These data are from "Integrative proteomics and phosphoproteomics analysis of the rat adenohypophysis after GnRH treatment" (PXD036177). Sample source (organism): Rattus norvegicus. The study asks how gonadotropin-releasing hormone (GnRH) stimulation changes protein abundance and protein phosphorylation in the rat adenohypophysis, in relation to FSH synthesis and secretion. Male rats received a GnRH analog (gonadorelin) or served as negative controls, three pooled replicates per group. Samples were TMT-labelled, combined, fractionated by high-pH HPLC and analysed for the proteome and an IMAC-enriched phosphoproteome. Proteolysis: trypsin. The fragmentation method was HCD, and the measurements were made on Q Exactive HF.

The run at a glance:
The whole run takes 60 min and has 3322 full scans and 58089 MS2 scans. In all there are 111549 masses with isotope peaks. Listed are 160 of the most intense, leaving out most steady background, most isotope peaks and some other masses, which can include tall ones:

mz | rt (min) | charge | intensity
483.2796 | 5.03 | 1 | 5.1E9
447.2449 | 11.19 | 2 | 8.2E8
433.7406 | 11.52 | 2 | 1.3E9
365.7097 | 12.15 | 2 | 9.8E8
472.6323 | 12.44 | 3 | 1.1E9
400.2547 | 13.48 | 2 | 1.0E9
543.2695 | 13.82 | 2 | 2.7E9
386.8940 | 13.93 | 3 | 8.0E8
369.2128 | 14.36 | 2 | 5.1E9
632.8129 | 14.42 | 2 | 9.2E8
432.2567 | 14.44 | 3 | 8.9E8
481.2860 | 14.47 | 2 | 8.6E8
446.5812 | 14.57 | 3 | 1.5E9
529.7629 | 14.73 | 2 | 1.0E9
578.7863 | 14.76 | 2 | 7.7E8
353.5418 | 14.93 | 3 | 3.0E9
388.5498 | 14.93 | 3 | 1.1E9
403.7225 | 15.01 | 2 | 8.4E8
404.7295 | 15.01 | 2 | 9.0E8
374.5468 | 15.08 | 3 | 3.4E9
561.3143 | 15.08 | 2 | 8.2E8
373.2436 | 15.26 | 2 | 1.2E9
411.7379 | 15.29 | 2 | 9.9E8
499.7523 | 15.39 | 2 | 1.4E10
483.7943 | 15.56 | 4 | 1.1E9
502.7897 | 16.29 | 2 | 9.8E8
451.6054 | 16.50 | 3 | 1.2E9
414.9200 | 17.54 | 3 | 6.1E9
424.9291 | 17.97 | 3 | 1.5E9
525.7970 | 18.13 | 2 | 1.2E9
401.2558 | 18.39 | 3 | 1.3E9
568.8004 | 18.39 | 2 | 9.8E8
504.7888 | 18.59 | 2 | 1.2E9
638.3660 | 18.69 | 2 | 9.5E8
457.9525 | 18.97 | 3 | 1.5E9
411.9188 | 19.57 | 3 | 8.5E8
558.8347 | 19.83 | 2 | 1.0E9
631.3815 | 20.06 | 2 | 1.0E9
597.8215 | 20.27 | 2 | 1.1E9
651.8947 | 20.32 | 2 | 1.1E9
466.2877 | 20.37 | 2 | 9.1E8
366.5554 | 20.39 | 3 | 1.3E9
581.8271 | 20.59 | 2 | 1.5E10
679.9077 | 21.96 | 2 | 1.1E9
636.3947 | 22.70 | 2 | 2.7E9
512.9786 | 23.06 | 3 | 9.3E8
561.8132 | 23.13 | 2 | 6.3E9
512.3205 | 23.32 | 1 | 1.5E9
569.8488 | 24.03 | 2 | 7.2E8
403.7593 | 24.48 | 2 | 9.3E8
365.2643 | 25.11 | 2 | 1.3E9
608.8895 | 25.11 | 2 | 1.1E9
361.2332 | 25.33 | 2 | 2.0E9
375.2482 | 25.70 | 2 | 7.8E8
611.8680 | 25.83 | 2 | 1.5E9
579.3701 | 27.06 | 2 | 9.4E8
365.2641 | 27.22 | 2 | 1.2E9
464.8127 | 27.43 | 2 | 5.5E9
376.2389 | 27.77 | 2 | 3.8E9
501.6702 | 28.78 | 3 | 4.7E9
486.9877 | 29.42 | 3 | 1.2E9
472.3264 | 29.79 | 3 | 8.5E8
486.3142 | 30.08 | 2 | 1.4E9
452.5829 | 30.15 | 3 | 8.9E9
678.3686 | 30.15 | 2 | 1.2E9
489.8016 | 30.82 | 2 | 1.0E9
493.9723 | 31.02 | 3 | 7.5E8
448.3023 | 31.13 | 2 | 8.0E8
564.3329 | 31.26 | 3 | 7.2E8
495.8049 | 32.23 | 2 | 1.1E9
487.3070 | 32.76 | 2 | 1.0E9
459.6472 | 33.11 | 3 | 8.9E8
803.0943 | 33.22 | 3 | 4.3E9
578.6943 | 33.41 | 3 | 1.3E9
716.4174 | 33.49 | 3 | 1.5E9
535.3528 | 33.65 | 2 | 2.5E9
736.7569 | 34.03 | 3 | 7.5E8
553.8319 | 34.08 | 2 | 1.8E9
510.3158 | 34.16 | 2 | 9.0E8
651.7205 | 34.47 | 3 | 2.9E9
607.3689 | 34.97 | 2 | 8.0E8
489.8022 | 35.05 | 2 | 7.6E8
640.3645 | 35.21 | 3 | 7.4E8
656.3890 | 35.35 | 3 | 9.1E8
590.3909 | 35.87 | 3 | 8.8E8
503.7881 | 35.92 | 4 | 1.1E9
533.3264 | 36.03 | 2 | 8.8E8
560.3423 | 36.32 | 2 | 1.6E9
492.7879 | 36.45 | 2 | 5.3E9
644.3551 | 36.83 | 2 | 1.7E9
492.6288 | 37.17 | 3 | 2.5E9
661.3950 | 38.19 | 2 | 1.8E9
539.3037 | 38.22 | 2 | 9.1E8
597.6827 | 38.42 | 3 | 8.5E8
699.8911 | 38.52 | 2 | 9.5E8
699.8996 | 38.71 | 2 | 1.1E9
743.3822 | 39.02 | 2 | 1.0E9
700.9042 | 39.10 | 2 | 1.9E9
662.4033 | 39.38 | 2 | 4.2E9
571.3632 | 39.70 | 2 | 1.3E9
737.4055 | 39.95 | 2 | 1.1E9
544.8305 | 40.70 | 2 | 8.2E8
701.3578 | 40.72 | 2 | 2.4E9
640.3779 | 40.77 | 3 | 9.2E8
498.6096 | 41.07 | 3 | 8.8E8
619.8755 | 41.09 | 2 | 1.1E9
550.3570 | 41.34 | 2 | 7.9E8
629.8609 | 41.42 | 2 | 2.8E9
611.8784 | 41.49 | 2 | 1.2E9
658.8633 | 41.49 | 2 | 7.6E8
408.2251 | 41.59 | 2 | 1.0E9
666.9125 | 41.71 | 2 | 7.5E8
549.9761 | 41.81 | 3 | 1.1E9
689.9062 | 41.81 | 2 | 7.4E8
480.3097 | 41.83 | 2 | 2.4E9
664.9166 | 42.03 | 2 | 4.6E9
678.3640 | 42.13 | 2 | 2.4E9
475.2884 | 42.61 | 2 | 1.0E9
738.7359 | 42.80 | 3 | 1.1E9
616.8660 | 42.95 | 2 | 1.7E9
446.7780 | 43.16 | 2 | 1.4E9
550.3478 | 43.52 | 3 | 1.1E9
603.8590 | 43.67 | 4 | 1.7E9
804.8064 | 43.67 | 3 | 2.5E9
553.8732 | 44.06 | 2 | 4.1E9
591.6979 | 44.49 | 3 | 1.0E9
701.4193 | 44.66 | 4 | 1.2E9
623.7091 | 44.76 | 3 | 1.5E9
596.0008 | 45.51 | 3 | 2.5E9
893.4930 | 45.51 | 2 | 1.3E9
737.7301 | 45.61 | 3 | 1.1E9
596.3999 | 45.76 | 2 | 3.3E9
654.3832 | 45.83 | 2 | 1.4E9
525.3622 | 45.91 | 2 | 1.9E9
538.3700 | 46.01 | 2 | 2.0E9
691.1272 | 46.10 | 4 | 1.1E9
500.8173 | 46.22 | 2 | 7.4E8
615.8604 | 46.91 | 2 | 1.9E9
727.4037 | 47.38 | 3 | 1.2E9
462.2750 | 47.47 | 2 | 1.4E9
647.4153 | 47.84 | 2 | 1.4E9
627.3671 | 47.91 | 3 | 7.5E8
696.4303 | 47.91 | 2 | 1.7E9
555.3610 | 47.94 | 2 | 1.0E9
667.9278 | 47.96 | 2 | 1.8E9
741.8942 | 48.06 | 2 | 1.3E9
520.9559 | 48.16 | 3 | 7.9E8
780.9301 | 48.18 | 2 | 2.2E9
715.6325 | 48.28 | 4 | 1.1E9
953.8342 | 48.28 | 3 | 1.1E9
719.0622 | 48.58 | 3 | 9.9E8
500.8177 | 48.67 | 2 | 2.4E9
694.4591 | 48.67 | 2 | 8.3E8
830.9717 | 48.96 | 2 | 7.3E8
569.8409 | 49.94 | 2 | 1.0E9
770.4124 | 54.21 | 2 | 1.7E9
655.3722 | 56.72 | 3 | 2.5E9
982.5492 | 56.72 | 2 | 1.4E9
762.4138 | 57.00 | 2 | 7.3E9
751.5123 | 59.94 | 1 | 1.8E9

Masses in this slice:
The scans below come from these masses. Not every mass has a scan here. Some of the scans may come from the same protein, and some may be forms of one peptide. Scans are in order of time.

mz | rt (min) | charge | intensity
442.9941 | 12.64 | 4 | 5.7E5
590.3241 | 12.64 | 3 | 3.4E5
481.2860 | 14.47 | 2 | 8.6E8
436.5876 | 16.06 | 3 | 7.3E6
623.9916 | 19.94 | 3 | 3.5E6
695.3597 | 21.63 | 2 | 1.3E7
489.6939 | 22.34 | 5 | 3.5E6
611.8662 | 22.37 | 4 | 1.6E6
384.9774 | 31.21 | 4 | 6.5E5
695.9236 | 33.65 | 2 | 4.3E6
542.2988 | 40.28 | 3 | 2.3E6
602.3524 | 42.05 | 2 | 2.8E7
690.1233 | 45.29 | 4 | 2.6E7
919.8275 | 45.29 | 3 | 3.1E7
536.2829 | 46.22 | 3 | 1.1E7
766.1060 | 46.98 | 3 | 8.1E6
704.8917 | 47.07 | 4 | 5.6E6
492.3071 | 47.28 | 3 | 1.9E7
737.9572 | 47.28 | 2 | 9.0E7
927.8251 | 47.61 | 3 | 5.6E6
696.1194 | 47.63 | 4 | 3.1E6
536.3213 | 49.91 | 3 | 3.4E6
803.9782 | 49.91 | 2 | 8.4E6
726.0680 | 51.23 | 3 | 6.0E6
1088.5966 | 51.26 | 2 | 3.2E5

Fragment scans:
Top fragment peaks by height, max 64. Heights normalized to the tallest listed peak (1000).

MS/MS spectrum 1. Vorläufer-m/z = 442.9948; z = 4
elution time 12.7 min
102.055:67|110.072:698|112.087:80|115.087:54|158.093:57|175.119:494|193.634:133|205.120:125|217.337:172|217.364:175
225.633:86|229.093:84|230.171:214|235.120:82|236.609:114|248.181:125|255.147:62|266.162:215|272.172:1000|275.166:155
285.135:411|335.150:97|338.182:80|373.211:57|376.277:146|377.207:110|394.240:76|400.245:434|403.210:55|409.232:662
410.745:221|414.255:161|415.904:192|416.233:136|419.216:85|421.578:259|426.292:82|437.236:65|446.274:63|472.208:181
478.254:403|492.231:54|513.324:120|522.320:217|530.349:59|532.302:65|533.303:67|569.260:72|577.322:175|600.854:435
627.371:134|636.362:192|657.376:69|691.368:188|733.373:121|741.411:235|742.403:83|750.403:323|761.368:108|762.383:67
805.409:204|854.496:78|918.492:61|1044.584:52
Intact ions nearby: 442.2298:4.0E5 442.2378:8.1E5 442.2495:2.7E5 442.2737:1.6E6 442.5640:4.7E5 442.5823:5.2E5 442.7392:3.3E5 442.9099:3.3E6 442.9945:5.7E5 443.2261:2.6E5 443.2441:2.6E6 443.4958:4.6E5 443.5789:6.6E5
Peak labels: y1 +R = 175.119 | y2 +C(+57.02) = 335.150 | y3 +H = 472.208 | y3²⁺ = 236.609 | y4 +P = 569.260 | y4²⁺ = 285.135 | b6²⁺ = 600.854 | y1-NH3 = 158.093 | Imm-E = 102.055 | Imm-H = 110.072 | Imm-R-NH3 = 112.087 | intact tag = 230.171
Top hit: (+229.16)-QQELK(+229.16)DPHC(+57.02)R
Estimated probability: 0.90
From: Catenin alpha-2 (Ctnna2, A0ABK0LFY4)
Likely also present: (+229.16)-M(+15.99)TVNNLHPR, 3+, precursor 442.91. Ions: y2 = 272.172 | y3 = 409.232 | b2 = 478.254 | y4 = 522.320 | b3 = 577.322 | y5 = 636.362 | b4 = 691.368 | y6 = 750.403 | b5 = 805.409 | b6 = 918.492

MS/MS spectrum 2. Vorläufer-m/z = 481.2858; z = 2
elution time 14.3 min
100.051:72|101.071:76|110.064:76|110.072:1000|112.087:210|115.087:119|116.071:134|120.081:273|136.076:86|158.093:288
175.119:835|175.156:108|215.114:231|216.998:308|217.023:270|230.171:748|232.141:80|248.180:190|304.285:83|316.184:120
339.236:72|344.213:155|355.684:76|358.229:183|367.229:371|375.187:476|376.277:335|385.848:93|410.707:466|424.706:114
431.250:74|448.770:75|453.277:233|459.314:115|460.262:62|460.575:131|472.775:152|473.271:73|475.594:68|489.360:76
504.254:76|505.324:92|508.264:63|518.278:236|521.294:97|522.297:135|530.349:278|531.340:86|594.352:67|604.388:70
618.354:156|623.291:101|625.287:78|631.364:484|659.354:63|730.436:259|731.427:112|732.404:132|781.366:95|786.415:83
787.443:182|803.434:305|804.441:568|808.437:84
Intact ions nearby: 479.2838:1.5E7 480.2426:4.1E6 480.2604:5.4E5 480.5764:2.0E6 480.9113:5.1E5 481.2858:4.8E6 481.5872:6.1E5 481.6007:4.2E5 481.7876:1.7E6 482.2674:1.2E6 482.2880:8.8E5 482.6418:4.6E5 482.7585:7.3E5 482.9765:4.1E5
Peak labels: y1 +R = 175.119 | y2 +G = 232.141 | y6 = 618.354 | b1 +(+229.16)-N = 344.213 | b2 +S = 431.250 | b3 +S = 518.278 | b4 +L = 631.364 | b5 +V = 730.436 | b6 +G = 787.443 | y1-NH3 = 158.093 | y2-NH3 = 215.114 | precursor-NH3²⁺ = 472.775 | Imm-R-NH3 = 112.087 | intact tag = 230.171
Top hit: (+229.16)-NSSLVGR
Estimated probability: 0.95
From: Dedicator of cytokinesis 7 (Dock7, A0A8I6ACL2)

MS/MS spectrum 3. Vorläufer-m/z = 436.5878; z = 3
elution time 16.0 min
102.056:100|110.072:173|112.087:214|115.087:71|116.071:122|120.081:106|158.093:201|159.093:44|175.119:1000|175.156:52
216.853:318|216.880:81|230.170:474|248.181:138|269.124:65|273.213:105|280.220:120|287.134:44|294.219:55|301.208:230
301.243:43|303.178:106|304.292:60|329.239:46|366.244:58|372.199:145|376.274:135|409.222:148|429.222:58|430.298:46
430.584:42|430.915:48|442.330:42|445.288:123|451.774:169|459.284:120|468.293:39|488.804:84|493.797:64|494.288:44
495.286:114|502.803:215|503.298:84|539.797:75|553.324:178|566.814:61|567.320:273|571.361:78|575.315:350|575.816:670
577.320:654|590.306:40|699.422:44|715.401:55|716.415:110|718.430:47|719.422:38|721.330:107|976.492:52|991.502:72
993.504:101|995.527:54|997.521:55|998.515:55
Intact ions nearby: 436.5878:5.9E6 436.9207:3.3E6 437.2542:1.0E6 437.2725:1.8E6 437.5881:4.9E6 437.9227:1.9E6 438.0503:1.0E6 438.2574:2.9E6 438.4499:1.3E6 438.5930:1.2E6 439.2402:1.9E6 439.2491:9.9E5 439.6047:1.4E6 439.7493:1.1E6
Peak labels: y1 +R = 175.119 | y6 = 721.330 | b1²⁺ +(+229.16)-K(+229.16) = 294.219 | b3²⁺ +GS = 366.244 | b4²⁺ +W = 459.284 | b5²⁺ +S = 502.803 | b6²⁺ +E = 567.320 | y1-NH3 = 158.093 | y2-NH3 = 287.134 | b5-H2O²⁺ = 493.797 | b5-NH3²⁺ = 494.288 | precursor-H2O³⁺ = 430.584 | precursor-NH3³⁺ = 430.915 | Imm-E = 102.056 | Imm-R-NH3 = 112.087 | Imm-W = 159.093 | intact tag = 230.170
Top hit: (+229.16)-K(+229.16)GSWSER
Estimated probability: 0.95
From: Dedicator of cytokinesis 7 (Dock7, A0A8I6ACL2)

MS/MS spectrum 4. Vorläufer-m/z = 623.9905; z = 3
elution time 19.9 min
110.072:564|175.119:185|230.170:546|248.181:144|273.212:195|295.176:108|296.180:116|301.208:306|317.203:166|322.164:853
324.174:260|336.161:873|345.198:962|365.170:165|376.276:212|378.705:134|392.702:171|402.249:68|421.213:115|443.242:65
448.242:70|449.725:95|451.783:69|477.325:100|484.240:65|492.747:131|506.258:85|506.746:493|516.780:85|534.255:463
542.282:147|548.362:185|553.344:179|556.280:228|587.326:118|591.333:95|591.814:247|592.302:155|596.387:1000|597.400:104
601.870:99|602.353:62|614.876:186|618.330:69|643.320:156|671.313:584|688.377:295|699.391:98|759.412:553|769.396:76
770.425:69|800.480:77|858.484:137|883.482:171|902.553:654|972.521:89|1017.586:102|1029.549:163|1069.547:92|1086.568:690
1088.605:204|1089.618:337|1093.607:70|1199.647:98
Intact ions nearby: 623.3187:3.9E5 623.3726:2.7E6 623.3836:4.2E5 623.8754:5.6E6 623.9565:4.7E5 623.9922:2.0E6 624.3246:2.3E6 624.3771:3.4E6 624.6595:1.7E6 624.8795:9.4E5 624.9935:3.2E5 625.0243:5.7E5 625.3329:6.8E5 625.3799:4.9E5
Peak labels: y1 +R = 175.119 | y4 +GGL = 402.249 | y6 +NA = 587.326 | y7 +T = 688.377 | y8 +A = 759.412 | y9 +V = 858.484 | y10 +N = 972.521 | y11 +G = 1029.549 | y12 +G = 1086.568 | y13 +I = 1199.647 | b3 +(+229.16)-GSC(+57.02) = 534.255 | b4 +H = 671.313 | b4²⁺ = 336.161 | b5²⁺ +I = 392.702 | b6²⁺ +G = 421.213 | b7²⁺ +G = 449.725 | b8²⁺ +N = 506.746 | b9²⁺ +V = 556.280 | y12-NH3 = 1069.547 | y13-NH3²⁺ = 591.814 | a3 = 506.258 | a4 = 643.320 | Imm-H = 110.072 | intact tag = 230.170
Top hit: (+229.16)-GSC(+57.02)HIGGNVATNAGGLR
Estimated probability: 0.98
From: D-2-hydroxyglutarate dehydrogenase, mitochondrial (D2hgdh, P84850)
Likely also present: (+229.16)-DPGTVATK(+229.16), 2+, precursor 623.87. Ions: y1 = 376.276 | y2 = 477.325 | y3 = 548.362 | b5 = 699.391 | b6 = 770.425 | y7 = 902.553

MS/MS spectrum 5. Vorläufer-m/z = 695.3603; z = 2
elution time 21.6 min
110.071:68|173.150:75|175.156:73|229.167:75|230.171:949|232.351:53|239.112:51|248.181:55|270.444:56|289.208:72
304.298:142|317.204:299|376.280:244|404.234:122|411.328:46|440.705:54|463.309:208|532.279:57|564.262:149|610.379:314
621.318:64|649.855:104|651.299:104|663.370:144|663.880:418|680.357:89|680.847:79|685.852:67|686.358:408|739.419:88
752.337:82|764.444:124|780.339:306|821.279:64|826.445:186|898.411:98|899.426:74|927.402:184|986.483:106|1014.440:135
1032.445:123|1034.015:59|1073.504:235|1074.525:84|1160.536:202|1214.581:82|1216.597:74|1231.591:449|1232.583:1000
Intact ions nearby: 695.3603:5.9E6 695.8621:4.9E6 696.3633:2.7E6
Peak labels: y1 +K(+229.16) = 376.280 | y2 +S = 463.309 | y3 +F = 610.379 | y4 +E = 739.419 | y5 +S = 826.445 | y6 +C(+57.02) = 986.483 | y7 +S = 1073.504 | b1 +(+229.16)-S = 317.204 | b2 +S = 404.234 | b3 +C(+57.02) = 564.262 | b4 +S = 651.299 | b5 +E = 780.339 | b6 +F = 927.402 | b7 +S = 1014.440 | a1 = 289.208 | precursor-H2O²⁺ = 686.358 | intact tag = 230.171
Top hit: (+229.16)-SSC(+57.02)SEFSK(+229.16)
Estimated probability: 0.99
From: Dedicator of cytokinesis 7 (Dock7, A0A8I6ACL2)

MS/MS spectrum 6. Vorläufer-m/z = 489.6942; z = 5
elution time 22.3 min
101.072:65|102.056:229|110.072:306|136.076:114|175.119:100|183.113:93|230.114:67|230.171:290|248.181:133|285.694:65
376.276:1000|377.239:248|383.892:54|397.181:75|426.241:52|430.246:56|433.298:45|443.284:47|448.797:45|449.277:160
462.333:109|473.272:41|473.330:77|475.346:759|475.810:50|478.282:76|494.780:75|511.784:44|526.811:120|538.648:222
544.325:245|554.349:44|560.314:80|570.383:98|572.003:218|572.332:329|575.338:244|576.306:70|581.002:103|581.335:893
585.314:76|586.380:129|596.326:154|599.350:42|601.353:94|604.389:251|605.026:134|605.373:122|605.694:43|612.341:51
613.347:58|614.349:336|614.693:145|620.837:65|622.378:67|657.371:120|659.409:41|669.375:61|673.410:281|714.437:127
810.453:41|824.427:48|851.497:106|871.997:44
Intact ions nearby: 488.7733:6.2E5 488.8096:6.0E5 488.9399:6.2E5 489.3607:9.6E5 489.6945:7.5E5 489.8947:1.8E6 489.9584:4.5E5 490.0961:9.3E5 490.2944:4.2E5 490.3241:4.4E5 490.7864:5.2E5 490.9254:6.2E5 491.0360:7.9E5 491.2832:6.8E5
Peak labels: y1 +K(+229.16) = 376.276 | y2 +V = 475.346 | y3 +E = 604.389 | b4 = 601.353 | b5 +I = 714.437 | b6 +H = 851.497 | b7²⁺ +H = 494.780 | b8²⁺ +K(+229.16) = 673.410 | b8³⁺ = 449.277 | b12³⁺ = 538.648 | b13³⁺ +Q = 581.335 | b15³⁺ +VE = 657.371 | y3-H2O = 586.380 | internal-PGGGQ = 397.181 | Imm-Q = 101.072 | Imm-E = 102.056 | Imm-H = 110.072 | intact tag = 230.171
Top hit: (+229.16)-SLGNIHHK(+229.16)PGGGQVEVK(+229.16)
Estimated probability: 0.99
From: Microtubule-associated protein tau (Mapt, P19332)

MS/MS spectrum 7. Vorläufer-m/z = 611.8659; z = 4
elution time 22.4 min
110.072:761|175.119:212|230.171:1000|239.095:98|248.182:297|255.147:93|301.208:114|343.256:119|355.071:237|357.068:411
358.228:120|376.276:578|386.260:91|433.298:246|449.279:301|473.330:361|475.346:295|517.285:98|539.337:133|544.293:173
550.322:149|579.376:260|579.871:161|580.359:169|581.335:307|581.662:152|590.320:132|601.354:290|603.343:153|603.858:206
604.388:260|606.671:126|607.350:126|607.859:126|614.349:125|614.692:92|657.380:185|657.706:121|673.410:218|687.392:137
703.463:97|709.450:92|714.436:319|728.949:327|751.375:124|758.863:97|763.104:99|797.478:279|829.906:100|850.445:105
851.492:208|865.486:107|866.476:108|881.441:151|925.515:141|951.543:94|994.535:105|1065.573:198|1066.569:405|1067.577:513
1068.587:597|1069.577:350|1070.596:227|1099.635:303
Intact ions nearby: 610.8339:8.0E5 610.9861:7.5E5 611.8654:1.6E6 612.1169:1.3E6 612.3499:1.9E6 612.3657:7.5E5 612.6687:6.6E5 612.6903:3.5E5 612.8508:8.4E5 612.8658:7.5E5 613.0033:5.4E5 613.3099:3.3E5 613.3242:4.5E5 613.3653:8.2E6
The same neutral mass as scan 6, in a different charge state and at about the same time. Shared peaks include that scan's b6, b8²⁺, b8³⁺, b13³⁺, b15³⁺, y1, y2 and y3.
Peak labels: y1 +K(+229.16) = 376.276 | y2 +V = 475.346 | y3 +E = 604.388 | y4 +V = 703.463 | y9 = 1099.635 | y9²⁺ = 550.322 | y10²⁺ +K(+229.16) = 728.949 | y11²⁺ +H = 797.478 | b4 = 601.354 | b5 +I = 714.436 | b6 +H = 851.492 | b8²⁺ +HK(+229.16) = 673.410 | b8³⁺ = 449.279 | b13³⁺ = 581.335 | b15³⁺ +VE = 657.380 | Imm-H = 110.072 | intact tag = 230.171
Top hit: (+229.16)-SLGNIHHK(+229.16)PGGGQVEVK(+229.16)
Estimated probability: 0.98
From: Microtubule-associated protein tau (Mapt, P19332)

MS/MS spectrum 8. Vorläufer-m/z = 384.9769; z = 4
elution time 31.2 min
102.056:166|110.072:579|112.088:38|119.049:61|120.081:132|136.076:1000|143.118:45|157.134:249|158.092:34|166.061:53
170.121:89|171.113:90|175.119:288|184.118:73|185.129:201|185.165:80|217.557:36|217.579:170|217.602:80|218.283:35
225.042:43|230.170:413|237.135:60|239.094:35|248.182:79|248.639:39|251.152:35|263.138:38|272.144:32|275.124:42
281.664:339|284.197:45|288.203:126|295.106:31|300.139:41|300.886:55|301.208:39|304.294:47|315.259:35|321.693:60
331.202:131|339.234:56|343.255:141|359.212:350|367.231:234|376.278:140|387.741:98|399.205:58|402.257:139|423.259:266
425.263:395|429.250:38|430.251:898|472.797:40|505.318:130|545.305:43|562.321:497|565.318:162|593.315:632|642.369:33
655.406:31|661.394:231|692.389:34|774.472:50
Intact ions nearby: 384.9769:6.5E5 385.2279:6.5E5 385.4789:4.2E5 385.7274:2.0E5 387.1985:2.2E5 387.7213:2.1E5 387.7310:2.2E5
Peak labels: y1 +R = 175.119 | y2 +I = 288.203 | y3 +H = 425.263 | y4 +H = 562.321 | y4²⁺ = 281.664 | y5 +V = 661.394 | y5²⁺ = 331.202 | y6 +L = 774.472 | y6²⁺ = 387.741 | y7²⁺ +A = 423.259 | y8²⁺ +V = 472.797 | b1 +(+229.16)-E = 359.212 | b2 +A = 430.251 | b3 +Y = 593.315 | b4 +V = 692.389 | y1-NH3 = 158.092 | a2 = 402.257 | a3 = 565.318 | internal-VA-CO = 143.118 | internal-AL-CO = 157.134 | internal-VA = 171.113 | internal-AL = 185.129 | internal-VH = 237.135 | internal-HI = 251.152 | internal-YV = 263.138 | internal-HH = 275.124 | internal-VAL = 284.197 | Imm-E = 102.056 | Imm-H = 110.072 | Imm-R-NH3 = 112.088 | Imm-Y = 136.076 | intact tag = 230.170
Top hit: (+229.16)-EAYVALVHHIR
Estimated probability: 0.99
From: Mitochondrial tRNA methylthiotransferase CDK5RAP1 (Cdk5rap1, Q9JLH6)

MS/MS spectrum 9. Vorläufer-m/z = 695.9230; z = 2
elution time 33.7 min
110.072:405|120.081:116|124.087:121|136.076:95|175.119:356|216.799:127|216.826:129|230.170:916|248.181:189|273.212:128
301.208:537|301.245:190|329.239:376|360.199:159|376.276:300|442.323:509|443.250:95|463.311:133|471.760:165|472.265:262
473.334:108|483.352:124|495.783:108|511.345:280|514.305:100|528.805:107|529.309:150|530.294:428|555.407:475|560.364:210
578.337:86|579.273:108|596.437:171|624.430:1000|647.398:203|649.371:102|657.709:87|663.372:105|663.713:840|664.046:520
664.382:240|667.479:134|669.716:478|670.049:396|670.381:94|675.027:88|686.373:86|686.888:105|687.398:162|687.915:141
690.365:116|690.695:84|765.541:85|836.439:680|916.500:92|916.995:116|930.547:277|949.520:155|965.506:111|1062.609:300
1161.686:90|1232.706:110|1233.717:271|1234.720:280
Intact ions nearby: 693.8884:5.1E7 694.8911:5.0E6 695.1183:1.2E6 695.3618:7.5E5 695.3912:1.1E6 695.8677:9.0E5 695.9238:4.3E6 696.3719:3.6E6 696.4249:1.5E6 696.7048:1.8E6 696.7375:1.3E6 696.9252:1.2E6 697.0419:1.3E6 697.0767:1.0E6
Peak labels: y1 +R = 175.119 | y3 +AN = 360.199 | y7 = 836.439 | y8 +I = 949.520 | y9 +L = 1062.609 | b1 +(+229.16)-V = 329.239 | b2 +L = 442.323 | b3 +I = 555.407 | b5 +PI = 765.541 | a1 = 301.245 | Imm-H = 110.072 | intact tag = 230.170
Top hit: (+229.16)-VLIPIHEANR
Estimated probability: 0.99
From: Dedicator of cytokinesis 7 (Dock7, A0A8I6ACL2)

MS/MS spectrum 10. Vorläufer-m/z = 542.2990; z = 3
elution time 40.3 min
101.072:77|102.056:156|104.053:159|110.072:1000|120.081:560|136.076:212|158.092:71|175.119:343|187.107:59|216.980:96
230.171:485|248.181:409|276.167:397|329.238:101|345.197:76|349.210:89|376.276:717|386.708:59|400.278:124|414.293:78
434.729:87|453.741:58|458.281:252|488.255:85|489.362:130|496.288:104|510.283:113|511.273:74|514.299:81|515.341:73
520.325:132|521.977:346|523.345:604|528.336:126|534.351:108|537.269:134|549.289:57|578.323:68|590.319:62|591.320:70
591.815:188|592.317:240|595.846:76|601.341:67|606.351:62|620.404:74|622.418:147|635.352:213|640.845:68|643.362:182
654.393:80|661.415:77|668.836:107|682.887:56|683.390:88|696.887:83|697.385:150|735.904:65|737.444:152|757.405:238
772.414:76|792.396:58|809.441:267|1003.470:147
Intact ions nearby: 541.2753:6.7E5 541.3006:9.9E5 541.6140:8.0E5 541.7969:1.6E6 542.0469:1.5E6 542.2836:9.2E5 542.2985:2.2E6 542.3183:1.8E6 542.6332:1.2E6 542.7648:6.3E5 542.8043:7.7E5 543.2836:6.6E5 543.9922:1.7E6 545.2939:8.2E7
Peak labels: y1 +K(+229.16) = 376.276 | y2 +F = 523.345 | y3 +V = 622.418 | y4 +D = 737.444 | y7²⁺ +DNM = 549.289 | b1 +(+229.16)-V = 329.238 | b2 +A = 400.278 | b3 +Q = 528.336 | b4 +D = 643.362 | b5 +N = 757.405 | b7 +MD = 1003.470 | Imm-Q = 101.072 | Imm-M = 104.053 | Imm-F = 120.081 | intact tag = 230.171
Top hit: (+229.16)-VAQDNMDVFK(+229.16)
Estimated probability: 0.99
From: Catenin alpha-2 (Ctnna2, A0ABK0LFY4)

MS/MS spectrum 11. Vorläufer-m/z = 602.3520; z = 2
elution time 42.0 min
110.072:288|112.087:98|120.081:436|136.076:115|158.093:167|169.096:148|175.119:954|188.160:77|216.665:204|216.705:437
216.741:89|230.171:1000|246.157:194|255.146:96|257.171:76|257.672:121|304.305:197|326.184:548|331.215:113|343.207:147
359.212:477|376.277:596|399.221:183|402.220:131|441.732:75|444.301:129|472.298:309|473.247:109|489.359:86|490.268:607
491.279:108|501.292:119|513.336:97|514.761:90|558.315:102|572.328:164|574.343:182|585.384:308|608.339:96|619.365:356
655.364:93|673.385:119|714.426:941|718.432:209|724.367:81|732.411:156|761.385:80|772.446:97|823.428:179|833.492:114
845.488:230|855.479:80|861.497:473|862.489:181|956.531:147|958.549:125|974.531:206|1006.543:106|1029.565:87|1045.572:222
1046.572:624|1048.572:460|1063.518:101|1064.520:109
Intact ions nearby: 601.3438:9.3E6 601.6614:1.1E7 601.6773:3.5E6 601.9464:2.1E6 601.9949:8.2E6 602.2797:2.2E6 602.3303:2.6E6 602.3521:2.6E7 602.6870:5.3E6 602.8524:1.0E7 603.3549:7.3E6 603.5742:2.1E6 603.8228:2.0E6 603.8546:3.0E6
Peak labels: y1 +R = 175.119 | y2 +A = 246.157 | y3 +P = 343.207 | y6 +LEF = 732.411 | y7 +I = 845.488 | b1 +(+229.16)-E = 359.212 | b2 +I = 472.298 | b3 +L = 585.384 | b4 +E = 714.426 | b5 +F = 861.497 | b6 +P = 958.549 | y1-NH3 = 158.093 | y3-NH3 = 326.184 | y4-NH3 = 473.247 | a1 = 331.215 | a2 = 444.301 | internal-PA = 169.096 | Imm-R-NH3 = 112.087 | Imm-F = 120.081 | intact tag = 230.171
Top hit: (+229.16)-EILEFPAR
Estimated probability: 0.99
From: Dedicator of cytokinesis 7 (Dock7, A0A8I6ACL2)

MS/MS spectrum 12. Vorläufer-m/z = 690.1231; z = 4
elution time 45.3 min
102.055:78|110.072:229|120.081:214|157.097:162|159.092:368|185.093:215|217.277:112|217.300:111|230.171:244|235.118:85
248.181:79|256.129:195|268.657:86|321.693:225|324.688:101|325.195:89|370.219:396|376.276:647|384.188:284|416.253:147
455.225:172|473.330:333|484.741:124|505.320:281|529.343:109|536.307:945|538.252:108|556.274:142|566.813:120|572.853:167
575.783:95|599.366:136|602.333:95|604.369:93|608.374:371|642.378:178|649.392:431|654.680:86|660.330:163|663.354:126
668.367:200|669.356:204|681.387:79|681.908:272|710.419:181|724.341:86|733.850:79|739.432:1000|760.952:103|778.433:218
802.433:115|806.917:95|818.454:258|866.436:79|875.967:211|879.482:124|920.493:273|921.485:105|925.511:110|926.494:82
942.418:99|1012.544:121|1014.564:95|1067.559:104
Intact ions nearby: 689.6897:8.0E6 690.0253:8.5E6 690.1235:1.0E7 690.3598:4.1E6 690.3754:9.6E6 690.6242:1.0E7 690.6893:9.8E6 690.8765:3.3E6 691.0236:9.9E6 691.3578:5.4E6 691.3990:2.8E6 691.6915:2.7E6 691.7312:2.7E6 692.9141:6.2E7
Peak labels: y1 +K(+229.16) = 376.276 | y2 +C(+57.02) = 536.307 | y2²⁺ = 268.657 | y3 +I = 649.392 | y4 +E = 778.433 | y5 +T = 879.482 | b3²⁺ +(+229.16)-K(+229.16)ED = 416.253 | b5²⁺ +LI = 529.343 | b6²⁺ +S = 572.853 | b7²⁺ +A = 608.374 | b8²⁺ +F = 681.908 | b9²⁺ +G = 710.419 | b11²⁺ +TD = 818.454 | b12²⁺ +D = 875.967 | b7-H2O²⁺ = 599.366 | Imm-E = 102.055 | Imm-F = 120.081 | intact tag = 230.171
Top hit: (+229.16)-K(+229.16)EDLISAFGTDDQTEIC(+57.02)K(+229.16)
Estimated probability: 0.99
From: Ribosome maturation protein SBDS (Sbds, Q5RK30)
Likely also present: (+229.16)-VFITDDFHDM(+15.99)MPK(+229.16), 3+, precursor 690.69. Ions: y2 = 473.330 | y3 = 604.369 | y5 = 866.436 | b6 = 920.493 | b7 = 1067.559

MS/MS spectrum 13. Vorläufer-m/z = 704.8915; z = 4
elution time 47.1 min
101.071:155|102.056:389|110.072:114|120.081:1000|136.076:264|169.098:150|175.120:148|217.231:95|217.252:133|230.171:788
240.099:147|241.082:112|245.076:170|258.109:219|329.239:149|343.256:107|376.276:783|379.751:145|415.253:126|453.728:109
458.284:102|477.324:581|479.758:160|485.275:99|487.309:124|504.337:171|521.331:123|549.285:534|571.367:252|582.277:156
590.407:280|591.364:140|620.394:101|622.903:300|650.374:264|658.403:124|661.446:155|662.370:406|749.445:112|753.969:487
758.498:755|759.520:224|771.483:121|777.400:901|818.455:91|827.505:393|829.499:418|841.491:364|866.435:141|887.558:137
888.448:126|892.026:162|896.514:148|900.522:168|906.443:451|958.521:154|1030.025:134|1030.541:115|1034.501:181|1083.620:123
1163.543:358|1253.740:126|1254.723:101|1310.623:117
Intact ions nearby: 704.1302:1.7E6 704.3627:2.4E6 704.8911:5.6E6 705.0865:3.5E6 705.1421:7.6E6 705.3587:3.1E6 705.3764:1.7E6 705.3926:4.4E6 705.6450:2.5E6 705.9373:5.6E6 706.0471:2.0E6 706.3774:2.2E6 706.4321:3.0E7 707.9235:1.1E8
Peak labels: y1 +K(+229.16) = 376.276 | y2 +T = 477.324 | y3 +I = 590.407 | y4 +A = 661.446 | y5 +P = 758.498 | y5²⁺ = 379.751 | y7²⁺ +K(+229.16)E = 622.903 | y9²⁺ +VY = 753.969 | y10²⁺ +F = 827.505 | y11²⁺ +E = 892.026 | b3 +(+229.16)-FGD = 549.285 | b4 +L = 662.370 | b5 +D = 777.400 | b6 +E = 906.443 | b7 +Q = 1034.501 | b8 +E = 1163.543 | b9 +F = 1310.623 | b13²⁺ = 1030.025 | internal-PA = 169.098 | internal-EQ-H2O = 240.099 | internal-DE = 245.076 | internal-EQ = 258.109 | internal-K(+229.16)E = 487.309 | internal-YK(+229.16) = 521.331 | internal-VYK(+229.16) = 620.394 | internal-YK(+229.16)E = 650.374 | internal-VYK(+229.16)E = 749.445 | Imm-Q = 101.071 | Imm-E = 102.056 | Imm-F = 120.081 | Imm-Y = 136.076 | intact tag = 230.171
Top hit: (+229.16)-FGDLDEQEFVYK(+229.16)EPAITK(+229.16)
Estimated probability: 0.99
From: Dedicator of cytokinesis 7 (Dock7, A0A8I6ACL2)

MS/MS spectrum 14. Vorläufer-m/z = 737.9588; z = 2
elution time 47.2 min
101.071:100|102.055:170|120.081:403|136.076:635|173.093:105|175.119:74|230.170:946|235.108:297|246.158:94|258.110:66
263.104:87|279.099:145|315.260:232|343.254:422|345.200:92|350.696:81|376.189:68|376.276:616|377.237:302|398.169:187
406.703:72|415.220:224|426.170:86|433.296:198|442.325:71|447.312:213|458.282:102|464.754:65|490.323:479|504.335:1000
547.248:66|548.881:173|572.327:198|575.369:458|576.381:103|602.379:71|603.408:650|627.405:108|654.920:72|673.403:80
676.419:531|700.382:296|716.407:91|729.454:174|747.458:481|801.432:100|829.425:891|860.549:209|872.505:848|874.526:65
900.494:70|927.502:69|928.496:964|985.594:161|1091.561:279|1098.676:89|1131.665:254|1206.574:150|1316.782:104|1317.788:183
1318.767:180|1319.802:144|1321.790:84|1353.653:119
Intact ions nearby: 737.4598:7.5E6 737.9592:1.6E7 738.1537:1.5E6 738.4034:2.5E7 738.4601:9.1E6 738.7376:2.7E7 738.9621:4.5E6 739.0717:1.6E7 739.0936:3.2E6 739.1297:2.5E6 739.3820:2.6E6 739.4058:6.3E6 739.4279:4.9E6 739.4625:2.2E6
Peak labels: y1 +K(+229.16) = 376.276 | y2 +G = 433.296 | y6 = 872.505 | y7 +L = 985.594 | y8 +L = 1098.676 | b1 +(+229.16)-F = 377.237 | b2 +L = 490.323 | b3 +L = 603.408 | Imm-E = 102.055 | Imm-F = 120.081 | intact tag = 230.170
Top hit: (+229.16)-FLLPVNEGK(+229.16)
Estimated probability: 0.99
From: Ribosome maturation protein SBDS (Sbds, Q5RK30)

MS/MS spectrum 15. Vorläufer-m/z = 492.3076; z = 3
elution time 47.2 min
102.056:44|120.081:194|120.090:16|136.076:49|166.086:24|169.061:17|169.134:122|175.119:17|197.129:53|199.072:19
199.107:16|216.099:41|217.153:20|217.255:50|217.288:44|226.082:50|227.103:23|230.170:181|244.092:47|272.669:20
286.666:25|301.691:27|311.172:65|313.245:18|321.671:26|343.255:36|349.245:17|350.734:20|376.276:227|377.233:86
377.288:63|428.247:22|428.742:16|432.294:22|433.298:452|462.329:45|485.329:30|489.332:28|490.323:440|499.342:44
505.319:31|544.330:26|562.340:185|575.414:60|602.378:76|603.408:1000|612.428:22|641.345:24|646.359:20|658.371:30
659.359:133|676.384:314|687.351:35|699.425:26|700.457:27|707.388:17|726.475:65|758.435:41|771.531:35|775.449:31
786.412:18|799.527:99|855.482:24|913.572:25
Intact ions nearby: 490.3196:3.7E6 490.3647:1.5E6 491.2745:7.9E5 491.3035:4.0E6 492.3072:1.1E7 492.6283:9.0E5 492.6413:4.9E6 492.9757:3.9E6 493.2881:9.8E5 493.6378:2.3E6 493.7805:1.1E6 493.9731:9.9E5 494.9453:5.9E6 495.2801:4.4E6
The same neutral mass as scan 14, at another charge and at about the same time. Shared peaks include that scan's b2, b3, y1 and y2.
Peak labels: y1 +K(+229.16) = 376.276 | y2 +G = 433.298 | y2²⁺ = 217.153 | y3 +E = 562.340 | y4 +N = 676.384 | y5 +V = 775.449 | b2 +(+229.16)-FL = 490.323 | b3 +L = 603.408 | b4 +P = 700.457 | b5 +V = 799.527 | b6 +N = 913.572 | y3-H2O = 544.330 | y3-H2O²⁺ = 272.669 | y4-H2O = 658.371 | y4-NH3 = 659.359 | y6-NH3 = 855.482 | y6-NH3²⁺ = 428.247 | a1 = 349.245 | a2 = 462.329 | a3 = 575.414 | a5 = 771.531 | internal-PV-CO = 169.134 | internal-PV = 197.129 | internal-NE-CO = 216.099 | internal-NE-H2O = 226.082 | internal-NE = 244.092 | internal-PVN = 311.172 | Imm-E = 102.056 | Imm-F = 120.081 | intact tag = 230.170
Top hit: (+229.16)-FLLPVNEGK(+229.16)
Estimated probability: 0.99
From: Ribosome maturation protein SBDS (Sbds, Q5RK30)

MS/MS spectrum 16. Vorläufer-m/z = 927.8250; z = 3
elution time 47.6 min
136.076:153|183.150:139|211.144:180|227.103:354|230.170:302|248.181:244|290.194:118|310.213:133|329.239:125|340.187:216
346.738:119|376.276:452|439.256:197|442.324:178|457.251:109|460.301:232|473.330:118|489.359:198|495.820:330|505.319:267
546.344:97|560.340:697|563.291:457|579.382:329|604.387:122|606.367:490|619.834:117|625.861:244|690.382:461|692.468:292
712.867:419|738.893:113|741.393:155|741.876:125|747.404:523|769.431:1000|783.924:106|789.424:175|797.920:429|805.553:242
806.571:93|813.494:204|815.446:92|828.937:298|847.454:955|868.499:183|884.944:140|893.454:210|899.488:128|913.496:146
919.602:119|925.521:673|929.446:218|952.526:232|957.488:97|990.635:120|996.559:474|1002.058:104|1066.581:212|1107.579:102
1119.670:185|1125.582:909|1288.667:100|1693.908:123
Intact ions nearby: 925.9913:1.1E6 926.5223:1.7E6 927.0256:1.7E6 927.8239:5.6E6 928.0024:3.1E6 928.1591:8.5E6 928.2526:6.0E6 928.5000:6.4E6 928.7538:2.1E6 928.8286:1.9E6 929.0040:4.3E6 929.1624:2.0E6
Peak labels: y1 +K(+229.16) = 376.276 | y2 +E = 505.319 | y3 +T = 606.367 | y4 +Y = 769.431 | y5 +V = 868.499 | y6 +G = 925.521 | y7 +A = 996.559 | y9 +YE = 1288.667 | b1 +(+229.16)-V = 329.239 | b2 +I = 442.324 | b3 +H = 579.382 | b3²⁺ = 290.194 | b4 +I = 692.468 | b4²⁺ = 346.738 | b5 +I = 805.553 | b6 +N = 919.602 | b6²⁺ = 460.301 | b7 +A = 990.635 | b7²⁺ = 495.820 | b8 +E = 1119.670 | b8²⁺ = 560.340 | b9²⁺ +M = 625.861 | b10²⁺ +E = 690.382 | b11²⁺ +N = 747.404 | b12²⁺ +Y = 828.937 | b13²⁺ +E = 893.454 | b15²⁺ +AG = 957.488 | b11-NH3²⁺ = 738.893 | b13-NH3²⁺ = 884.944 | Imm-Y = 136.076 | intact tag = 230.170
Top hit: (+229.16)-VIHIINAEMENYEAGVYTEK(+229.16)
Estimated probability: 0.99
From: Catenin alpha-2 (Ctnna2, A0ABK0LFY4)

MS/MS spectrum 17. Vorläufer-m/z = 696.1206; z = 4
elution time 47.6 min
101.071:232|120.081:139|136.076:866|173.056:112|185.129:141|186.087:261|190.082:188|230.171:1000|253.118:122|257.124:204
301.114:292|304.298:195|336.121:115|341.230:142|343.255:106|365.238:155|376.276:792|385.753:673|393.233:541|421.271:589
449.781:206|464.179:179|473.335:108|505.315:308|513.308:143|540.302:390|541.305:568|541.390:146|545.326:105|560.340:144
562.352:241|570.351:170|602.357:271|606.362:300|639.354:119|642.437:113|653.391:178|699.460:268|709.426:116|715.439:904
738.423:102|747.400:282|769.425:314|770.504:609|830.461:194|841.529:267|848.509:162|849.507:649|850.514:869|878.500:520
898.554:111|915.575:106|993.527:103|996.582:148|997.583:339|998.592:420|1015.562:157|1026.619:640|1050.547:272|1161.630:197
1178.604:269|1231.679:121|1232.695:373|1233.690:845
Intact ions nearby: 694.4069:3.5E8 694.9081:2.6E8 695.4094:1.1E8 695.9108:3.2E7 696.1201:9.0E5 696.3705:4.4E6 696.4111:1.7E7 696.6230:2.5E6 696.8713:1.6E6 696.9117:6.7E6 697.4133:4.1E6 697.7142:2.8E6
The same neutral mass as scan 16, at another charge and at about the same time. Shared peaks include that scan's b8²⁺, b11²⁺, y1, y2, y3 and y4.
Peak labels: y1 +K(+229.16) = 376.276 | y2 +E = 505.315 | y3 +T = 606.362 | y4 +Y = 769.425 | b8²⁺ = 560.340 | b11²⁺ +MEN = 747.400 | b9-H2O = 1232.695 | b9-NH3 = 1233.690 | Imm-Y = 136.076 | intact tag = 230.171
Top hit: (+229.16)-VIHIINAEMENYEAGVYTEK(+229.16)
Estimated probability: 0.90
From: Catenin alpha-2 (Ctnna2, A0ABK0LFY4)

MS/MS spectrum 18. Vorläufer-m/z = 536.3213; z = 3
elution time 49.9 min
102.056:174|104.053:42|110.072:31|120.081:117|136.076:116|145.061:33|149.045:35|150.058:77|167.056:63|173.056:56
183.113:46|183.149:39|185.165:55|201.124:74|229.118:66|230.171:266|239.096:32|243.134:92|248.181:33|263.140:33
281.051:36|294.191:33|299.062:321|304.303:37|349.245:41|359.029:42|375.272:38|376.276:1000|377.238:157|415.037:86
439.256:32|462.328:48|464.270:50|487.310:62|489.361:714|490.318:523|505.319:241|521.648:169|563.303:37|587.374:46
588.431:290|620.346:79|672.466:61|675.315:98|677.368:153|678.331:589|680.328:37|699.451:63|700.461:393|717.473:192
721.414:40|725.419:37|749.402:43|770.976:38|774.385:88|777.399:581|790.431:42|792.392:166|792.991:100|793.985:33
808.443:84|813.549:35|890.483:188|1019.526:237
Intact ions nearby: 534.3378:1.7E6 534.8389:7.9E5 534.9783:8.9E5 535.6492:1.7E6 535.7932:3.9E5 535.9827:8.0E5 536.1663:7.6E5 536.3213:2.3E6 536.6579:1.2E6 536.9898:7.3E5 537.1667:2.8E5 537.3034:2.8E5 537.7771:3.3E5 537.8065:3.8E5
Peak labels: y1 +K(+229.16) = 376.276 | y2 +I = 489.361 | y3 +V = 588.431 | y4 +E = 717.473 | b1 +(+229.16)-F = 377.238 | b3 +GE = 563.303 | b4 +D = 678.331 | b5 +V = 777.399 | b6 +L = 890.483 | b7 +E = 1019.526 | a1 = 349.245 | a5 = 749.402 | internal-EV-CO = 201.124 | internal-EV = 229.118 | internal-LE = 243.134 | Imm-E = 102.056 | Imm-F = 120.081 | intact tag = 230.171
Top hit: (+229.16)-FGEDVLEVIK(+229.16)
Estimated probability: 0.99
From: Dedicator of cytokinesis 7 (Dock7, A0A8I6ACL2)

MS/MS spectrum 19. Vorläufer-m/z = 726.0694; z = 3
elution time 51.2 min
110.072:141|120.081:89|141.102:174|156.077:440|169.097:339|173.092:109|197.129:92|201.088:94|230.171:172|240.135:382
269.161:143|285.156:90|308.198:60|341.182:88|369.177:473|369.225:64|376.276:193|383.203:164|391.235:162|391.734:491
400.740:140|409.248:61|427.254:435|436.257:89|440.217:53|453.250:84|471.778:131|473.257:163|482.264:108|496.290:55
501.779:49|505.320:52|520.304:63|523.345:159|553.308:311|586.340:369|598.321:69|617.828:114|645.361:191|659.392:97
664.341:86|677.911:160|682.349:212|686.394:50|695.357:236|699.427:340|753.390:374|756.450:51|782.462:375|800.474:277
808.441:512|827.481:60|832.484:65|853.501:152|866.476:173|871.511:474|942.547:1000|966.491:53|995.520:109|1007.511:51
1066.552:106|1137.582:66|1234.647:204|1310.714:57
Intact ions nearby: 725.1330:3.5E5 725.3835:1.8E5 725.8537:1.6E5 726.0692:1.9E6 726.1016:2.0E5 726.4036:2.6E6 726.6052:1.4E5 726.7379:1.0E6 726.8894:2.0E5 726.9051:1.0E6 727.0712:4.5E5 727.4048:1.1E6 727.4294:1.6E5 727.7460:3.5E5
Peak labels: y1 +H = 156.077 | y2 +L = 269.161 | y3 +N = 383.203 | y4 +L = 496.290 | y5 +G = 553.308 | y6 +E = 682.349 | y7 +A = 753.390 | y8 +I = 866.476 | y9 +E = 995.520 | y10 +A = 1066.552 | y11 +A = 1137.582 | y12 +P = 1234.647 | y12²⁺ = 617.828 | b2 +(+229.16)-QD = 473.257 | b3 +L = 586.340 | b4 +L = 699.427 | b5 +T = 800.474 | b6 +A = 871.511 | b7 +A = 942.547 | b11 = 1310.714 | y4-NH3²⁺ = 240.135 | y6-H2O = 664.341 | b5-H2O = 782.462 | b6-H2O = 853.501 | internal-AP-CO = 141.102 | internal-AP = 169.097 | internal-TA = 173.092 | internal-AE = 201.088 | internal-GLN = 285.156 | internal-TAAP = 341.182 | internal-PAAE = 369.177 | internal-PAAEI = 482.264 | Imm-H = 110.072 | intact tag = 230.171
Top hit: (+229.16)-QDLLTAAPAAEIAEGLNLH
Estimated probability: 0.99
From: ADP-ribosylation factor-like protein 3 (Arl3, P37996)

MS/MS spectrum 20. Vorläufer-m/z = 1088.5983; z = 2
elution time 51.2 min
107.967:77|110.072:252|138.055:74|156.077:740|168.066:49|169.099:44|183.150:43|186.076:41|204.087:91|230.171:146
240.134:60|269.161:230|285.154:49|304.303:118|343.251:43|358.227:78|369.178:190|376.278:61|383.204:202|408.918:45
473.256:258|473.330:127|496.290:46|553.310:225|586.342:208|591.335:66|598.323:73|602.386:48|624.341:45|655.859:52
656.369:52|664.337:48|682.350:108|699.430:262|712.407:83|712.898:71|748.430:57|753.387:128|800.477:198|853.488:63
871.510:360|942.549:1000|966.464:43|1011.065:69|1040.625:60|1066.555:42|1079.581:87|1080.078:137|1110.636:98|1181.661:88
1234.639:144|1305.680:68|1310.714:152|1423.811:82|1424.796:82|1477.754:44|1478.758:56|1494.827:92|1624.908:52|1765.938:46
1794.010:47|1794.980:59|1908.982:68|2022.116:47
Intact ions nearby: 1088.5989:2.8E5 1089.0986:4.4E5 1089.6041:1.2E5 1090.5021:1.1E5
Same neutral mass as scan 19, in a different charge state and at about the same time. The peaks in common include that scan's y2, y3, y4, y5, y6, y7, y10 and y12.
Peak labels: y1 +H = 156.077 | y2 +L = 269.161 | y3 +N = 383.204 | y4 +L = 496.290 | y5 +G = 553.310 | y6 +E = 682.350 | y7 +A = 753.387 | y10 +AEI = 1066.555 | y12 +PA = 1234.639 | y13 +A = 1305.680 | y15 +TA = 1477.754 | b1 +(+229.16)-Q = 358.227 | b2 +D = 473.256 | b3 +L = 586.342 | b4 +L = 699.430 | b5 +T = 800.477 | b6 +A = 871.510 | b7 +A = 942.549 | b9 +PA = 1110.636 | b10 +A = 1181.661 | b11 +E = 1310.714 | b12 +I = 1423.811 | b13 +A = 1494.827 | b16 +EGL = 1794.010 | y6-H2O = 664.337 | b6-H2O = 853.488 | precursor-H2O²⁺ = 1079.581 | precursor-NH3²⁺ = 1080.078 | internal-AP = 169.099 | internal-AAP = 240.134 | internal-GLN = 285.154 | internal-PAAE = 369.178 | Imm-H = 110.072 | intact tag = 230.171 | y15 iso1 = 1478.758
Top hit: (+229.16)-QDLLTAAPAAEIAEGLNLH
Estimated probability: 0.99
From: ADP-ribosylation factor-like protein 3 (Arl3, P37996)

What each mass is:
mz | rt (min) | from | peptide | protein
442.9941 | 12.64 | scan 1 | (+229.16)-QQELK(+229.16)DPHC(+57.02)R | Ctnna2
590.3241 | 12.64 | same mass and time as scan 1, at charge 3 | (+229.16)-QQELK(+229.16)DPHC(+57.02)R | Ctnna2
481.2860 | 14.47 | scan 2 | (+229.16)-NSSLVGR | Dock7
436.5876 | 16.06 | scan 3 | (+229.16)-K(+229.16)GSWSER | Dock7
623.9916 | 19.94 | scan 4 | (+229.16)-GSC(+57.02)HIGGNVATNAGGLR | D2hgdh
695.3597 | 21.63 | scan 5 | (+229.16)-SSC(+57.02)SEFSK(+229.16) | Dock7
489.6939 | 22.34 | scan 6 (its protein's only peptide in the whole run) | (+229.16)-SLGNIHHK(+229.16)PGGGQVEVK(+229.16) | Mapt (rests on one peptide)
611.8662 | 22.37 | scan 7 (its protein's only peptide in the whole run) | (+229.16)-SLGNIHHK(+229.16)PGGGQVEVK(+229.16) | Mapt (rests on one peptide)
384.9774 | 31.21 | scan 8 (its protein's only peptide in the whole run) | (+229.16)-EAYVALVHHIR | Cdk5rap1 (rests on one peptide)
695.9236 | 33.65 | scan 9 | (+229.16)-VLIPIHEANR | Dock7
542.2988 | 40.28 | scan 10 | (+229.16)-VAQDNMDVFK(+229.16) | Ctnna2
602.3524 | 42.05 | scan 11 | (+229.16)-EILEFPAR | Dock7
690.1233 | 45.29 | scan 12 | (+229.16)-K(+229.16)EDLISAFGTDDQTEIC(+57.02)K(+229.16) | Sbds
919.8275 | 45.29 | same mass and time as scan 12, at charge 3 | (+229.16)-K(+229.16)EDLISAFGTDDQTEIC(+57.02)K(+229.16) | Sbds
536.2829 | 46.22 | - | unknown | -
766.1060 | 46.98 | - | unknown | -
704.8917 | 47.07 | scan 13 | (+229.16)-FGDLDEQEFVYK(+229.16)EPAITK(+229.16) | Dock7
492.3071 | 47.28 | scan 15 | (+229.16)-FLLPVNEGK(+229.16) | Sbds
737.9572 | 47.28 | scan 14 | (+229.16)-FLLPVNEGK(+229.16) | Sbds
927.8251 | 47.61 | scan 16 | (+229.16)-VIHIINAEMENYEAGVYTEK(+229.16) | Ctnna2
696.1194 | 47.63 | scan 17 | (+229.16)-VIHIINAEMENYEAGVYTEK(+229.16) | Ctnna2
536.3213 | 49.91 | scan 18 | (+229.16)-FGEDVLEVIK(+229.16) | Dock7
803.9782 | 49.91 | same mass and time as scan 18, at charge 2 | (+229.16)-FGEDVLEVIK(+229.16) | Dock7
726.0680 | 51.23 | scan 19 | (+229.16)-QDLLTAAPAAEIAEGLNLH | Arl3
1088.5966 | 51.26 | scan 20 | (+229.16)-QDLLTAAPAAEIAEGLNLH | Arl3

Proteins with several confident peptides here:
- Scans 1, 10, 16 and 17: 3 peptides of Catenin alpha-2 (Ctnna2, A0ABK0LFY4). These scans cover residues 207-216, 490-499 and 563-582 of its 966 residues.
- Scans 2, 3, 5, 9, 11, 13 and 18: 7 peptides of Dedicator of cytokinesis 7 (Dock7, A0A8I6ACL2). These scans cover residues 430-436, 438-444, 544-551, 606-613, 1791-1800, 1843-1860 and 1876-1885 of its 2131 residues.
- Scans 12, 14 and 15: 2 peptides of Ribosome maturation protein SBDS (Sbds, Q5RK30). These scans cover residues 68-85 and 176-184 of its 250 residues.